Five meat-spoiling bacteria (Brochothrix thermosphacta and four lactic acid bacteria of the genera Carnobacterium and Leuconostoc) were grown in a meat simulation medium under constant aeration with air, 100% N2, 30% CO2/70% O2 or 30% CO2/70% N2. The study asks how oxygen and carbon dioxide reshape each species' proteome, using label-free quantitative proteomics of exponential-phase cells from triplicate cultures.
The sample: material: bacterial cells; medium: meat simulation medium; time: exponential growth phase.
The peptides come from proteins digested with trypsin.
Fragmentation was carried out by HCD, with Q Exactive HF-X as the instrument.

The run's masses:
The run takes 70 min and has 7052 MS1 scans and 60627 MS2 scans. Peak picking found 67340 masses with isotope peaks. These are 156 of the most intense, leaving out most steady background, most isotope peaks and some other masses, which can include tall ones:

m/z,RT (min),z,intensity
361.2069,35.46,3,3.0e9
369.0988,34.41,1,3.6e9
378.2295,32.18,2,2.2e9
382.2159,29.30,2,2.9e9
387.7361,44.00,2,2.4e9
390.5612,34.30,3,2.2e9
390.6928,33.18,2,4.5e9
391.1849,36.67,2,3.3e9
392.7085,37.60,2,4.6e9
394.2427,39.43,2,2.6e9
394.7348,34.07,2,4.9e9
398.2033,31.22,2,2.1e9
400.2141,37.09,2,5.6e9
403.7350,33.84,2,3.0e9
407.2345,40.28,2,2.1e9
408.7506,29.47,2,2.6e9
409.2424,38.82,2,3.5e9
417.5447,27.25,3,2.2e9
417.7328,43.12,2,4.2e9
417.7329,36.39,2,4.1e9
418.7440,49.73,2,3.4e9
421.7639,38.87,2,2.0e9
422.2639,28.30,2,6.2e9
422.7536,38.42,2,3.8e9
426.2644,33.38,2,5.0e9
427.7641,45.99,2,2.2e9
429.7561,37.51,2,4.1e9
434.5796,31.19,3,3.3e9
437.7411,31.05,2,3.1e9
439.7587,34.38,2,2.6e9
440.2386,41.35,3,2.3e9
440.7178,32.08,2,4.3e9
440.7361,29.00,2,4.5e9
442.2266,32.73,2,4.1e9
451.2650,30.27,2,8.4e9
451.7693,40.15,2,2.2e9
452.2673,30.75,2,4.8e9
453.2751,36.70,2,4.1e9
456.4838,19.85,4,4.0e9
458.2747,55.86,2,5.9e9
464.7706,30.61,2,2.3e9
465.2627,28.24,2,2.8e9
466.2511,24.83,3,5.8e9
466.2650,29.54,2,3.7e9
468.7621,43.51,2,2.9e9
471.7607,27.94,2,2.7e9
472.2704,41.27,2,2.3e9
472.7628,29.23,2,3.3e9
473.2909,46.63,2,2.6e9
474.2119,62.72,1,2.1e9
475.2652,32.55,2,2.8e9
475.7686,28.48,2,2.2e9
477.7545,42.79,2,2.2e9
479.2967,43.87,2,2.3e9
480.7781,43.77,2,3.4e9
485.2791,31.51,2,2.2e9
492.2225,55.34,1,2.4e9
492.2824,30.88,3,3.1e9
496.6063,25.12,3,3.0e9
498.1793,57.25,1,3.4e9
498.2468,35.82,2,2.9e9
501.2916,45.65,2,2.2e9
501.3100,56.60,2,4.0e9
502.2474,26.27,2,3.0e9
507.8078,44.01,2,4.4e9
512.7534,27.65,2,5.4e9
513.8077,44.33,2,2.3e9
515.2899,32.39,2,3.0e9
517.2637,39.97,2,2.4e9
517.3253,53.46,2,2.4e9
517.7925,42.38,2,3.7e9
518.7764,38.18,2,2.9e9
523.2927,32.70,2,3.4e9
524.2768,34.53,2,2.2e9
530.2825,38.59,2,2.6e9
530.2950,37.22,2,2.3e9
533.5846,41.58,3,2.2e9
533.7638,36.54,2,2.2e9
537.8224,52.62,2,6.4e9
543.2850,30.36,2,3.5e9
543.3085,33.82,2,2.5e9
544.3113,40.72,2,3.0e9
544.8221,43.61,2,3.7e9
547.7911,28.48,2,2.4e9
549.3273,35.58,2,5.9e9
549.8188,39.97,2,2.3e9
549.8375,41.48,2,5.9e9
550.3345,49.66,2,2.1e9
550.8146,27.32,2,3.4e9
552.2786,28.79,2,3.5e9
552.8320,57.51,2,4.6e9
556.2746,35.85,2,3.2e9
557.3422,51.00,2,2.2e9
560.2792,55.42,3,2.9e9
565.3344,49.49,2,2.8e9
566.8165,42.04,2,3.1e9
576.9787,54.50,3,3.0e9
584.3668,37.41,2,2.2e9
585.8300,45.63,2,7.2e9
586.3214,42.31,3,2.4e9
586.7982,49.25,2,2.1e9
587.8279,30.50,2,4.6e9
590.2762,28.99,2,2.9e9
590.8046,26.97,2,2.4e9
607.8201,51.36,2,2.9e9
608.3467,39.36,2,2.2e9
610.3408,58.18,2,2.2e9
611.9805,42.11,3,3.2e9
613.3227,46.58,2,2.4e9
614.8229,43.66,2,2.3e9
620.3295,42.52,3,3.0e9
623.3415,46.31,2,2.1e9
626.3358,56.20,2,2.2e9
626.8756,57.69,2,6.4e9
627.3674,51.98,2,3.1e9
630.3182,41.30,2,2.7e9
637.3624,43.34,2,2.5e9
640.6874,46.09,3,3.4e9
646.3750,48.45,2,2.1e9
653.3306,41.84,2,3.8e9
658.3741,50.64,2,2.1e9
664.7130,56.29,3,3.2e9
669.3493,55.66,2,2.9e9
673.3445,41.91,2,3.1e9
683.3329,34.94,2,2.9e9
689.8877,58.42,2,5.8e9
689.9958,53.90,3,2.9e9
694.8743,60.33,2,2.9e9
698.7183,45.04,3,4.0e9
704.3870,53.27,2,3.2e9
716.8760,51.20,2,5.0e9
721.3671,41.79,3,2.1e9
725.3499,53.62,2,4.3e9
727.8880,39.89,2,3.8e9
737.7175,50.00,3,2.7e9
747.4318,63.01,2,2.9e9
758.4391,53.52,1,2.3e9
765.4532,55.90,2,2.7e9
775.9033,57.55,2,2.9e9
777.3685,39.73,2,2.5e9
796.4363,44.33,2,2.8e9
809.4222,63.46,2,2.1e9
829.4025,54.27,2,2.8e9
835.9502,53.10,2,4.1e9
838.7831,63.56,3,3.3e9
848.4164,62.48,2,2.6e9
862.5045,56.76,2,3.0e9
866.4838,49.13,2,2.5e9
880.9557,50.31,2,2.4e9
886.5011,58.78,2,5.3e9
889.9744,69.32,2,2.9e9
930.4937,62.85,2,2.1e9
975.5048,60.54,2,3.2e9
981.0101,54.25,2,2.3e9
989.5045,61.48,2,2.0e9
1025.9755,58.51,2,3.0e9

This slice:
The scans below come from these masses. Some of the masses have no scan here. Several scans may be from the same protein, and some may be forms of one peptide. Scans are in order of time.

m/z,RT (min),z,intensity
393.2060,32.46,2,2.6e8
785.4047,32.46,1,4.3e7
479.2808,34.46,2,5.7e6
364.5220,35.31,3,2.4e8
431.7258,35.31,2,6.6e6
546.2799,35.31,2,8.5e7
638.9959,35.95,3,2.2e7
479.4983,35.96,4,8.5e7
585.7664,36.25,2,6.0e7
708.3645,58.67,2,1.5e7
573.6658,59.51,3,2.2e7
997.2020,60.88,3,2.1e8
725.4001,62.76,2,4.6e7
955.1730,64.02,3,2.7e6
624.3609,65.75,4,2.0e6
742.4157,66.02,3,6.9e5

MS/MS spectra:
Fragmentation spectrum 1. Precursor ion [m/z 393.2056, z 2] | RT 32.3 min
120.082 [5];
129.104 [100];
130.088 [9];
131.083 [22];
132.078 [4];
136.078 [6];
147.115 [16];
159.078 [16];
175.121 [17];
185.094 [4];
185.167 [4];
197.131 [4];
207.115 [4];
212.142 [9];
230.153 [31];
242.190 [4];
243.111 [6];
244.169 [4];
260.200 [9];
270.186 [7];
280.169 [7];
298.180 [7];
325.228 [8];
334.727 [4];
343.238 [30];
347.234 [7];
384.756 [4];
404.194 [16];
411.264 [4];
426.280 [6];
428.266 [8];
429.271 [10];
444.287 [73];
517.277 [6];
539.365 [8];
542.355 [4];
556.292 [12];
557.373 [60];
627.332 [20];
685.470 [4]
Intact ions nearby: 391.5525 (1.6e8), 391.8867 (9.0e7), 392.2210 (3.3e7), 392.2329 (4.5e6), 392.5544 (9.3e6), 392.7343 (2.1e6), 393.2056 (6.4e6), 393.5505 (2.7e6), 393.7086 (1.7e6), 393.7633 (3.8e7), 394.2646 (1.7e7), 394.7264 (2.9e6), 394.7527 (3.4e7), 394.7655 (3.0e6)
First choice: SAAYFAR
Certainty: very likely, 90%
Source protein: S-adenosylmethionine synthase (metK, A0AB35G1F3)
Explained peaks: 131.083 (a2) | 627.332 (y5) | 175.121 (y1) | 159.078 (b2) | 556.292 (y4) | 136.078 (immonium Y) | 120.082 (immonium F)

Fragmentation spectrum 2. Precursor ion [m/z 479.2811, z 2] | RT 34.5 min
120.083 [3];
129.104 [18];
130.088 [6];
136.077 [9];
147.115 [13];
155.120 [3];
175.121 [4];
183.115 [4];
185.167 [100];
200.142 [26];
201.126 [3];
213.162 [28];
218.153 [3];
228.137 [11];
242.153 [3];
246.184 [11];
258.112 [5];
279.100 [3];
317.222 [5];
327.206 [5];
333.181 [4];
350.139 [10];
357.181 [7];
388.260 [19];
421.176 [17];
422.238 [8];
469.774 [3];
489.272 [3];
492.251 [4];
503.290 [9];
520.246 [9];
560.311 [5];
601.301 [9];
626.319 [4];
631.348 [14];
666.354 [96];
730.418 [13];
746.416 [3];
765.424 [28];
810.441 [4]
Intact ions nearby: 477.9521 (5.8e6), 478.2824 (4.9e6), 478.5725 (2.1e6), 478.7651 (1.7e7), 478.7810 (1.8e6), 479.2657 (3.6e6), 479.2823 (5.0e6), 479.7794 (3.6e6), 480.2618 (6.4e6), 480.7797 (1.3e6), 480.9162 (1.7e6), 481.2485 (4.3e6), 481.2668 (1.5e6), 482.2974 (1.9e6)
First choice: NLVAAGVADK
Certainty: very likely, 90%
Source protein: S-adenosylmethionine synthase (metK, A0AB35G1F3)
Explained peaks: 200.142 (a2) | 129.104 (y1-H2O) | 631.348 (y7) | 730.418 (y8) | 147.115 (y1) | 228.137 (b2) | 130.088 (y1-NH3) | 327.206 (b3) | 560.311 (y6) | 333.181 (y3) | 489.272 (y5)

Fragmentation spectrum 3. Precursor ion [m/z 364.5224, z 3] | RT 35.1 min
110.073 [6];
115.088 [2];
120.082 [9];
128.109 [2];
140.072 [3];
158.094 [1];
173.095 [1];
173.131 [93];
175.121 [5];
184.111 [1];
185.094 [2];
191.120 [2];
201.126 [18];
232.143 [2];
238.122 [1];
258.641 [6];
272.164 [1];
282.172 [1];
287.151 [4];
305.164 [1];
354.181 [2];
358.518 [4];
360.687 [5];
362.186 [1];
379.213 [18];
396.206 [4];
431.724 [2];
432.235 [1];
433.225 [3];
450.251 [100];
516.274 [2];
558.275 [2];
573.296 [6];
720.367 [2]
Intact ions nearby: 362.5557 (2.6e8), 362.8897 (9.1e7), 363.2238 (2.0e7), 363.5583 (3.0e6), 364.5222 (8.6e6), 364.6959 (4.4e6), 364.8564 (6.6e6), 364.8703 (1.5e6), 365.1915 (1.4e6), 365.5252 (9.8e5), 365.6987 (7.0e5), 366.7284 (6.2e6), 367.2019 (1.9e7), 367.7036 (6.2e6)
First choice: QTAAFGHFGR
Certainty: near certain, 99%
Source protein: S-adenosylmethionine synthase (metK, A0AB35G1F3)
Explained peaks: 379.213 (y3) | 120.082 (immonium F) | 110.073 (immonium H) | 258.641 (y4²⁺) | 573.296 (y5) | 360.687 (y6²⁺) | 175.121 (y1) | 287.151 (y5²⁺) | 396.206 (y7²⁺) | 358.518 (precursor-H2O³⁺) | 232.143 (y2) | 720.367 (y6) | 558.275 (b6-H2O) | 354.181 (b4-H2O) | 431.724 (y8²⁺) | 516.274 (y4) | 362.186 (y3-NH3) | 158.094 (y1-NH3)

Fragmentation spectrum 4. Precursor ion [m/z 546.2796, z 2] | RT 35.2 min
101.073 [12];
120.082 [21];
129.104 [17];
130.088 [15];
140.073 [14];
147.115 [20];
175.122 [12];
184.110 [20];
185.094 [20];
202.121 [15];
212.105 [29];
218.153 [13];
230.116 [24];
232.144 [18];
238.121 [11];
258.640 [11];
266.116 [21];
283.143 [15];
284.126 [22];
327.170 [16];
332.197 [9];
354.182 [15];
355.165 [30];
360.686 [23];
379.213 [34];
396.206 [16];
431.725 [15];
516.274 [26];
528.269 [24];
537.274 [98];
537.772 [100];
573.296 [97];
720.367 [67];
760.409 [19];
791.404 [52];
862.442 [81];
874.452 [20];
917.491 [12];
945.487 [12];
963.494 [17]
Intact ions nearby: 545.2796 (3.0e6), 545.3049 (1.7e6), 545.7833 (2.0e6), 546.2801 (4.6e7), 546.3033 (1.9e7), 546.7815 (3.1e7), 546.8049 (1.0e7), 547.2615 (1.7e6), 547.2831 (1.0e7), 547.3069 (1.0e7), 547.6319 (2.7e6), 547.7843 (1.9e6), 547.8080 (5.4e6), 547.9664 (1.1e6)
The same neutral mass as scan 3, in a different charge state and at about the same time. The peaks in common include that scan's y2, y3, y4, y5, y6, y6²⁺, y7²⁺ and y8²⁺.
First choice: QTAAFGHFGR
Certainty: near certain, 99%
Source protein: S-adenosylmethionine synthase (metK, A0AB35G1F3)
Explained peaks: 537.772 (precursor-H2O²⁺+i) | 537.274 (precursor-H2O²⁺) | 573.296 (y5) | 862.442 (y8) | 720.367 (y6) | 791.404 (y7) | 379.213 (y3) | 355.165 (b4-NH3) | 212.105 (b2-H2O) | 516.274 (y4) | 230.116 (b2) | 360.686 (y6²⁺) | 284.126 (b3-NH3) | 120.082 (immonium F) | 232.144 (y2) | 963.494 (y9) | 396.206 (y7²⁺) | 354.182 (b4-H2O) | 431.725 (y8²⁺) | 283.143 (b3-H2O) | 202.121 (a2) | 945.487 (y9-H2O) | 101.073 (a1) | 175.122 (y1)

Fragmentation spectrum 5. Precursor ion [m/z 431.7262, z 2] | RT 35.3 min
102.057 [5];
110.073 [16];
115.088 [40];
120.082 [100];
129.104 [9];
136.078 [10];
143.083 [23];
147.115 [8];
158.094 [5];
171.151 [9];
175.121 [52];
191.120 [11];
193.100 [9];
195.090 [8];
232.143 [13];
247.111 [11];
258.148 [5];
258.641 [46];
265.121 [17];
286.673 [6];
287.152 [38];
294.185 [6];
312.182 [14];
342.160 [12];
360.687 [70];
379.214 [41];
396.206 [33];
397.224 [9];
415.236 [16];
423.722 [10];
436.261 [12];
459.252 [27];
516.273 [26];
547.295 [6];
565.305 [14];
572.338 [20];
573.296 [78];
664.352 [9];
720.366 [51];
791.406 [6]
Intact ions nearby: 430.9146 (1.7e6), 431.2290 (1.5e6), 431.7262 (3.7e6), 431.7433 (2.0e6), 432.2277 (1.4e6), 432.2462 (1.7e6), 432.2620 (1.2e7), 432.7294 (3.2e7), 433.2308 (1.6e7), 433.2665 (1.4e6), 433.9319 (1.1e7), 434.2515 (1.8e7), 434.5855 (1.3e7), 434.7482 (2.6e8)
Compared with scan 4, this peptide measures about 229.11 Da lighter. The two peak together, so the shorter may have broken off the longer in the ion source. Recurring here: that scan's y2, y3, y4, y5, y6, y6²⁺, y7 and y7²⁺.
First choice: AAFGHFGR
Certainty: near certain, 99%
Source protein: S-adenosylmethionine synthase (metK, A0AB35G1F3)
Explained peaks: 120.082 (immonium F) | 573.296 (y5) | 360.687 (y6²⁺) | 175.121 (y1) | 720.366 (y6) | 258.641 (y4²⁺) | 379.214 (y3) | 115.088 (a2) | 287.152 (y5²⁺) | 396.206 (y7²⁺) | 516.273 (y4) | 143.083 (b2) | 110.073 (immonium H) | 232.143 (y2) | 342.160 (internal FGH) | 195.090 (internal GH) | 791.406 (y7) | 158.094 (y1-NH3)

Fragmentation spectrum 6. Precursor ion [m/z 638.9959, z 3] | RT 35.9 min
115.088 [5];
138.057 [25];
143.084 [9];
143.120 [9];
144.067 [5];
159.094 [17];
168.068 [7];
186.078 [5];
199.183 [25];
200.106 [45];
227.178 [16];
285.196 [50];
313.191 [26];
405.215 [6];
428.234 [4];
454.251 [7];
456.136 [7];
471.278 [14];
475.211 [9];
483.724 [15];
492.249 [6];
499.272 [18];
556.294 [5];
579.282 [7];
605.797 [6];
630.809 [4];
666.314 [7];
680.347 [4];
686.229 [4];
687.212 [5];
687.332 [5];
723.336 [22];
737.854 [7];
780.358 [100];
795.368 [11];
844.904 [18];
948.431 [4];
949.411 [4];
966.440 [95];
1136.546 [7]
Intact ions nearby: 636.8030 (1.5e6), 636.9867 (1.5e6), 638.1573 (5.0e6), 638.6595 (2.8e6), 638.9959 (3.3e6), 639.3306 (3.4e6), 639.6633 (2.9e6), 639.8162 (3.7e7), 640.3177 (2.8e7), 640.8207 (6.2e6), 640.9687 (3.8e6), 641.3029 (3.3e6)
First choice: IIVDTYGGAAHHGGGAFSGK
Certainty: very likely, 90%
Source protein: S-adenosylmethionine synthase (metK, A0AB35G1F3)
Explained peaks: 199.183 (a2) | 844.904 (y18²⁺) | 227.178 (b2) | 795.368 (y17²⁺) | 1136.546 (y13-NH3) | 737.854 (y16²⁺) | 605.797 (y14²⁺) | 492.249 (y5-NH3) | 687.332 (y15²⁺) | 680.347 (y8)
Probably mixed in: AAGLWGGSSSGNSK/2 at m/z 639.82, with 143.084 (b2) | 200.106 (b3) | 313.191 (b4) | 405.215 (y4) | 499.272 (b5) | 556.294 (b6) | 579.282 (y6) | 666.314 (y7) | 723.336 (y8) | 780.358 (y9) | 966.440 (y10)

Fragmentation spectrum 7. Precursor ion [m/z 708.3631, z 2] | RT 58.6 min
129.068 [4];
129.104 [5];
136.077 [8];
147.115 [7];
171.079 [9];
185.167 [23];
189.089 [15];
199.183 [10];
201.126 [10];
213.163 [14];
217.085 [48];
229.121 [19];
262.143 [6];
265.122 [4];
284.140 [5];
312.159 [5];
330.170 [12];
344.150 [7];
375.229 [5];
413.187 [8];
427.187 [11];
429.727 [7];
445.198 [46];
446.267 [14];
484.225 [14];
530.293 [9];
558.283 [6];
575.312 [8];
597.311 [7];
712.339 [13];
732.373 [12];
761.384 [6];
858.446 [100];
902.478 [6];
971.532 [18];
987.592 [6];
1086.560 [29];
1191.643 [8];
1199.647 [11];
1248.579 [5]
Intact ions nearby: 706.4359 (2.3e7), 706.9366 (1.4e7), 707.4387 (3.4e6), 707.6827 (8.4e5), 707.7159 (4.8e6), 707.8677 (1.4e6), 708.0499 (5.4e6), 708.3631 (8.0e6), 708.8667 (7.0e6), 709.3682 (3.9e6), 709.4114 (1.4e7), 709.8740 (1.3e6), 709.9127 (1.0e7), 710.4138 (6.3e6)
First choice: TDIDLPWEALDK
Certainty: near certain, 99%
Source protein: S-adenosylmethionine synthase (metK, A0AB35G1F3)
Explained peaks: 858.446 (y7) | 217.085 (b2) | 445.198 (b4) | 1086.560 (y9) | 229.121 (internal DI) | 971.532 (y8) | 189.089 (a2) | 446.267 (y4) | 484.225 (internal PWEA) | 712.339 (internal PWEALD) | 330.170 (b3) | 427.187 (b4-H2O) | 1199.647 (y10) | 201.126 (internal DI-CO) | 530.293 (a5) | 413.187 (internal PWE) | 575.312 (y5) | 147.115 (y1) | 597.311 (internal PWEAL) | 344.150 (internal DID) | 429.727 (y7²⁺) | 558.283 (b5) | 262.143 (y2) | 375.229 (y3) | 312.159 (b3-H2O) | 129.104 (y1-H2O)

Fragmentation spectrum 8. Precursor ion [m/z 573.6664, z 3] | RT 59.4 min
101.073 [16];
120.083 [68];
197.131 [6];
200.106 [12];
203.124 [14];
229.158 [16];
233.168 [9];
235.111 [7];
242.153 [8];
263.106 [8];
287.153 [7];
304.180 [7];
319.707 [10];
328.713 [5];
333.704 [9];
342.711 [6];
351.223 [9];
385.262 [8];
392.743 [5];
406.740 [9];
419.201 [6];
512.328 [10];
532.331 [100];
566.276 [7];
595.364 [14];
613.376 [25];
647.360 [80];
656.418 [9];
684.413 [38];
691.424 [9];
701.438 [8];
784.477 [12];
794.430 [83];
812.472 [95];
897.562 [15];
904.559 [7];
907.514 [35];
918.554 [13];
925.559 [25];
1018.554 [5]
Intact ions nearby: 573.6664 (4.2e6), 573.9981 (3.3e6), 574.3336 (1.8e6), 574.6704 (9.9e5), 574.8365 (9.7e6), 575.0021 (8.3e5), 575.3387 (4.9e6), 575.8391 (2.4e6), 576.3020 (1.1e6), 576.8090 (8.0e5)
First choice: IREITAQLFDFRPL
Certainty: near certain, 99%
Source protein: S-adenosylmethionine synthase (metK, A0AB35G1F3)
Explained peaks: 532.331 (y4) | 812.472 (b7) | 794.430 (y6) | 647.360 (y5) | 120.083 (immonium F) | 684.413 (b6) | 907.514 (y7) | 925.559 (b8) | 613.376 (b5) | 101.073 (immonium Q) | 229.158 (y2) | 897.562 (a8) | 595.364 (b5-H2O) | 784.477 (a7) | 200.106 (internal AQ) | 512.328 (b4) | 656.418 (a6) | 406.740 (b7²⁺) | 333.704 (b6-H2O²⁺) | 263.106 (internal FD) | 242.153 (internal QL) | 385.262 (y3) | 304.180 (internal FR) | 235.111 (internal FD-CO) | 566.276 (internal FDFR) | 342.711 (b6²⁺) | 1018.554 (y8-NH3)

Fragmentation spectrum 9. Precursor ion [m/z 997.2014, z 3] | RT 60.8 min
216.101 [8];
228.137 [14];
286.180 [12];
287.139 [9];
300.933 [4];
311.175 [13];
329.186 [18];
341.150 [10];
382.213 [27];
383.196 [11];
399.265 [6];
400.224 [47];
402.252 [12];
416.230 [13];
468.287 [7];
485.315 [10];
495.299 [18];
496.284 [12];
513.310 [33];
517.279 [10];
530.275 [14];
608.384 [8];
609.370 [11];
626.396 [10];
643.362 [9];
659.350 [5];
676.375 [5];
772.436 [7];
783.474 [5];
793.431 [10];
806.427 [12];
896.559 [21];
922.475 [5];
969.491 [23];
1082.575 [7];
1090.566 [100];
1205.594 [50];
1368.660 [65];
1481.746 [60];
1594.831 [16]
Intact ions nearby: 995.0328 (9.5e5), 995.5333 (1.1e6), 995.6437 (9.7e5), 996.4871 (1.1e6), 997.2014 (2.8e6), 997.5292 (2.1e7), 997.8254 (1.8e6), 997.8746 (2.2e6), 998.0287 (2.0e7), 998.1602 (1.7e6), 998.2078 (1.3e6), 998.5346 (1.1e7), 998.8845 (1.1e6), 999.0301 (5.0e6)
First choice: KLVIDDVLPQDLVDENTIYYINPSGR
Certainty: very likely, 90%
Source protein: S-adenosylmethionine synthase (metK, A0AB35G1F3)
Explained peaks: 969.491 (y8) | 896.559 (b8) | 530.275 (y5) | 416.230 (y4) | 806.427 (y7) | 643.362 (y6) | 1082.575 (y9) | 783.474 (b7)
Probably mixed in: LNTAILYDPAEYIDLNR/2 at m/z 997.53, with 228.137 (b2) | 329.186 (b3) | 400.224 (b4) | 402.252 (y3) | 513.310 (b5) | 517.279 (y4) | 626.396 (b6) | 793.431 (y6) | 922.475 (y7) | 1090.566 (y9) | 1205.594 (y10) | 1368.660 (y11) | 1481.746 (y12) | 1594.831 (y13)

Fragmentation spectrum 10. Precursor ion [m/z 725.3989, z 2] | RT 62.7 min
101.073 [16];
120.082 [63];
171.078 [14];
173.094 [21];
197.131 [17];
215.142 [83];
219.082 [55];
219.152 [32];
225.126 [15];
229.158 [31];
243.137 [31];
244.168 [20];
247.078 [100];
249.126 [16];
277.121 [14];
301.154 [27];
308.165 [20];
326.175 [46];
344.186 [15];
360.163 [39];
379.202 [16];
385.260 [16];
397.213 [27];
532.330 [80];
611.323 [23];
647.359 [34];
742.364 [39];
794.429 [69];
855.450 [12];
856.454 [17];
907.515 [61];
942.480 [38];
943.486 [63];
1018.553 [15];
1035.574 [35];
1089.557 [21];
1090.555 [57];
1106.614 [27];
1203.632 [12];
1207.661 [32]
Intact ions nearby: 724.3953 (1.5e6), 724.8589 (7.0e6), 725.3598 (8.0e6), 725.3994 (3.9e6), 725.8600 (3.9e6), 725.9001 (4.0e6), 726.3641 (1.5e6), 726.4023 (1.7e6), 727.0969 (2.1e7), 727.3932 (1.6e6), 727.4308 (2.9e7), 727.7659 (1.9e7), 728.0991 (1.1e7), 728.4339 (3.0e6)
Relative to scan 8, the neutral mass is about 269.19 Da lighter. Recurring here: scan 8's y2, y3, y4, y5, y6 and y7. Moved by the same mass: that scan's b4 to 243.137 (b2 here), b5 to 344.186 (b3 here).
First choice: EITAQLFDFRPL
Certainty: near certain, 99%
Source protein: S-adenosylmethionine synthase (metK, A0AB35G1F3)
Explained peaks: 215.142 (a2) | 532.330 (y4) | 794.429 (y6) | 120.082 (immonium F) | 907.515 (y7) | 326.175 (b3-H2O) | 1035.574 (y8) | 647.359 (y5) | 1207.661 (y10) | 229.158 (y2) | 243.137 (b2) | 301.154 (internal TAQ) | 1106.614 (y9) | 397.213 (b4-H2O) | 611.323 (b10²⁺) | 173.094 (internal TA) | 385.260 (y3) | 101.073 (immonium Q) | 344.186 (b3) | 1018.553 (y8-NH3) | 225.126 (b2-H2O) | 1203.632 (b10-H2O)

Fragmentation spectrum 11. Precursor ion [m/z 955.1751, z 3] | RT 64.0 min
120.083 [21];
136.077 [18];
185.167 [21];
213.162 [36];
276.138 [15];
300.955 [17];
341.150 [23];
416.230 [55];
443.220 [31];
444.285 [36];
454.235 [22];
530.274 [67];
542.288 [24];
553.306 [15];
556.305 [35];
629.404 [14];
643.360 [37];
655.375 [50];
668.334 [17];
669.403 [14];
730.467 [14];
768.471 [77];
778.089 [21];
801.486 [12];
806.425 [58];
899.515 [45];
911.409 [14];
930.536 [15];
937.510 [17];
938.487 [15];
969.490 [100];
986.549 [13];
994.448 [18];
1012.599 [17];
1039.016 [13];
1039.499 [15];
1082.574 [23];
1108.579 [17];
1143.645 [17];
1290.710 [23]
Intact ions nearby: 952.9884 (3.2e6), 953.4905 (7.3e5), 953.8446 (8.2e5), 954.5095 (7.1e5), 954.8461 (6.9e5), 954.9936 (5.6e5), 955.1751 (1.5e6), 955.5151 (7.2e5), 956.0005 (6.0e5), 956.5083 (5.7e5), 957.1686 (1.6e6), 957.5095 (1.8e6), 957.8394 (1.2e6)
First choice: LVIDDVLPQDLVDENTIYYINPSGR selected as M+2
Certainty: very likely, 85%
Source protein: S-adenosylmethionine synthase (metK, A0AB35G1F3)
Explained peaks: 969.490 (y8) | 530.274 (y5) | 806.425 (y7) | 416.230 (y4) | 655.375 (b6) | 643.360 (y6) | 213.162 (b2) | 556.305 (b5) | 443.220 (internal VIDD) | 341.150 (internal PQD) | 1082.574 (y9) | 454.235 (internal LPQD) | 185.167 (a2) | 136.077 (immonium Y) | 668.334 (internal PQDLVD) | 553.306 (internal IYYI) | 1039.016 (y18-NH3²⁺)

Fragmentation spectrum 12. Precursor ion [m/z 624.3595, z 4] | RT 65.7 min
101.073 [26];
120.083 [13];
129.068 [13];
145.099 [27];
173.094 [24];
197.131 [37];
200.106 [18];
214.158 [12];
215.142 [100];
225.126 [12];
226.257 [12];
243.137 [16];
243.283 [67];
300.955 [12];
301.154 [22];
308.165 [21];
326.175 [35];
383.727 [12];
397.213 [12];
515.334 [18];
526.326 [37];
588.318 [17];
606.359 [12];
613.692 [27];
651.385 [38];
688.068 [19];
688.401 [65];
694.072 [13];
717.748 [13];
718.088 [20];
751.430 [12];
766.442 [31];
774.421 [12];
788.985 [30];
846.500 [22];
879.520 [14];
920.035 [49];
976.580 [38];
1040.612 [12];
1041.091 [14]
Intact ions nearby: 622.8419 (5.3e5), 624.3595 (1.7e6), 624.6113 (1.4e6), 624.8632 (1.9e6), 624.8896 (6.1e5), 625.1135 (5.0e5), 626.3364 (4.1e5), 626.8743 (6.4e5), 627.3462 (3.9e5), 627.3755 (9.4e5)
First choice: EITAQLFDFRPLAIINHLNLR
Certainty: near certain, 99%
Source protein: S-adenosylmethionine synthase (metK, A0AB35G1F3)
Explained peaks: 215.142 (a2) | 920.035 (y15²⁺) | 976.580 (y16²⁺) | 651.385 (y16³⁺) | 526.326 (y13³⁺) | 326.175 (b3-H2O) | 766.442 (y6) | 788.985 (y13²⁺) | 613.692 (y15³⁺) | 145.099 (internal TA-CO) | 101.073 (immonium Q) | 173.094 (internal TA) | 301.154 (internal TAQ) | 846.500 (y14²⁺) | 718.088 (y18³⁺+i) | 200.106 (internal AQ) | 515.334 (y4) | 243.137 (b2) | 879.520 (y7) | 120.083 (immonium F) | 717.748 (y18³⁺) | 694.072 (y17³⁺) | 1040.612 (y17²⁺) | 397.213 (b4-H2O) | 225.126 (b2-H2O) | 751.430 (y19³⁺) | 383.727 (y6²⁺)

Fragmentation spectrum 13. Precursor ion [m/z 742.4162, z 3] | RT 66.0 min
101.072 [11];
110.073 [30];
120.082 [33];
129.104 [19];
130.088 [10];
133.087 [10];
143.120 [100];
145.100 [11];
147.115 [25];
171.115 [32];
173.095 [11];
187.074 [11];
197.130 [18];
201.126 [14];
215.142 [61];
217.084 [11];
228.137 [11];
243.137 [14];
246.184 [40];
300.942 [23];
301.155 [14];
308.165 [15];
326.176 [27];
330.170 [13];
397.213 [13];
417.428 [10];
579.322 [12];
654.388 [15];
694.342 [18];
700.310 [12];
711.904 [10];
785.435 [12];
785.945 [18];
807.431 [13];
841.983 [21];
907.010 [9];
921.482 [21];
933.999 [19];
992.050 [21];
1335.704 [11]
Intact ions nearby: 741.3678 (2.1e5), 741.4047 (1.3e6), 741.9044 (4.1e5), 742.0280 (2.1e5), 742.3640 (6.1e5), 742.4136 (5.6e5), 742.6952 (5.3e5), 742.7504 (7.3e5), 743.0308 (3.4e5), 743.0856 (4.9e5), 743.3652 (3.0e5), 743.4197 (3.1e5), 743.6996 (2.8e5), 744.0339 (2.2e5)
Compared with scan 12, this peptide measures about 269.18 Da lighter. The peaks in common include scan 12's b2. Moved by the same mass, divided by the ion's charge: that scan's y13²⁺ to 654.388 (y11²⁺ here), y14²⁺ to 711.904 (y12²⁺ here), y15²⁺ to 785.435 (y13²⁺ here), y16²⁺ to 841.983 (y14²⁺ here).
First choice: EITAQLFDFRPLAIINHLN
Certainty: very likely, 90%
Source protein: S-adenosylmethionine synthase (metK, A0AB35G1F3)
Explained peaks: 215.142 (a2) | 120.082 (immonium F) | 110.073 (immonium H) | 326.176 (b3-H2O) | 992.050 (y17²⁺) | 841.983 (y14²⁺) | 654.388 (y11²⁺) | 243.137 (b2) | 301.155 (internal TAQ) | 397.213 (b4-H2O) | 785.435 (y13²⁺) | 228.137 (y2-H2O) | 101.072 (immonium Q) | 711.904 (y12²⁺)

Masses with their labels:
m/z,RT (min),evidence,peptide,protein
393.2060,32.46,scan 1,SAAYFAR,metK
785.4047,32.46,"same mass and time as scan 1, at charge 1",SAAYFAR,metK
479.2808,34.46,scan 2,NLVAAGVADK,metK
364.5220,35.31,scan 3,QTAAFGHFGR,metK
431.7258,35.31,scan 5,AAFGHFGR,metK
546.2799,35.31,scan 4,QTAAFGHFGR,metK
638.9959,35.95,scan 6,IIVDTYGGAAHHGGGAFSGK,metK
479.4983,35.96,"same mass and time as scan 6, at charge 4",IIVDTYGGAAHHGGGAFSGK,metK
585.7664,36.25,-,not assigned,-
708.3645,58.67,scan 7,TDIDLPWEALDK,metK
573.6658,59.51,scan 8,IREITAQLFDFRPL,metK
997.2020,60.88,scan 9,KLVIDDVLPQDLVDENTIYYINPSGR,metK
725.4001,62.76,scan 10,EITAQLFDFRPL,metK
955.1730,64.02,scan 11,LVIDDVLPQDLVDENTIYYINPSGR selected as M+2,metK
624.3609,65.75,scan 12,EITAQLFDFRPLAIINHLNLR,metK
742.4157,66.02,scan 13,EITAQLFDFRPLAIINHLN,metK

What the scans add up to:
- Scans 1, 2, 3, 4, 5, 6, 7, 8, 9, 10, 11, 12 and 13: 12 peptides of S-adenosylmethionine synthase (metK, A0AB35G1F3). These scans cover residues 207-232, 249-268, 276-282, 287-296, 328-350 and 356-377 of its 385 residues.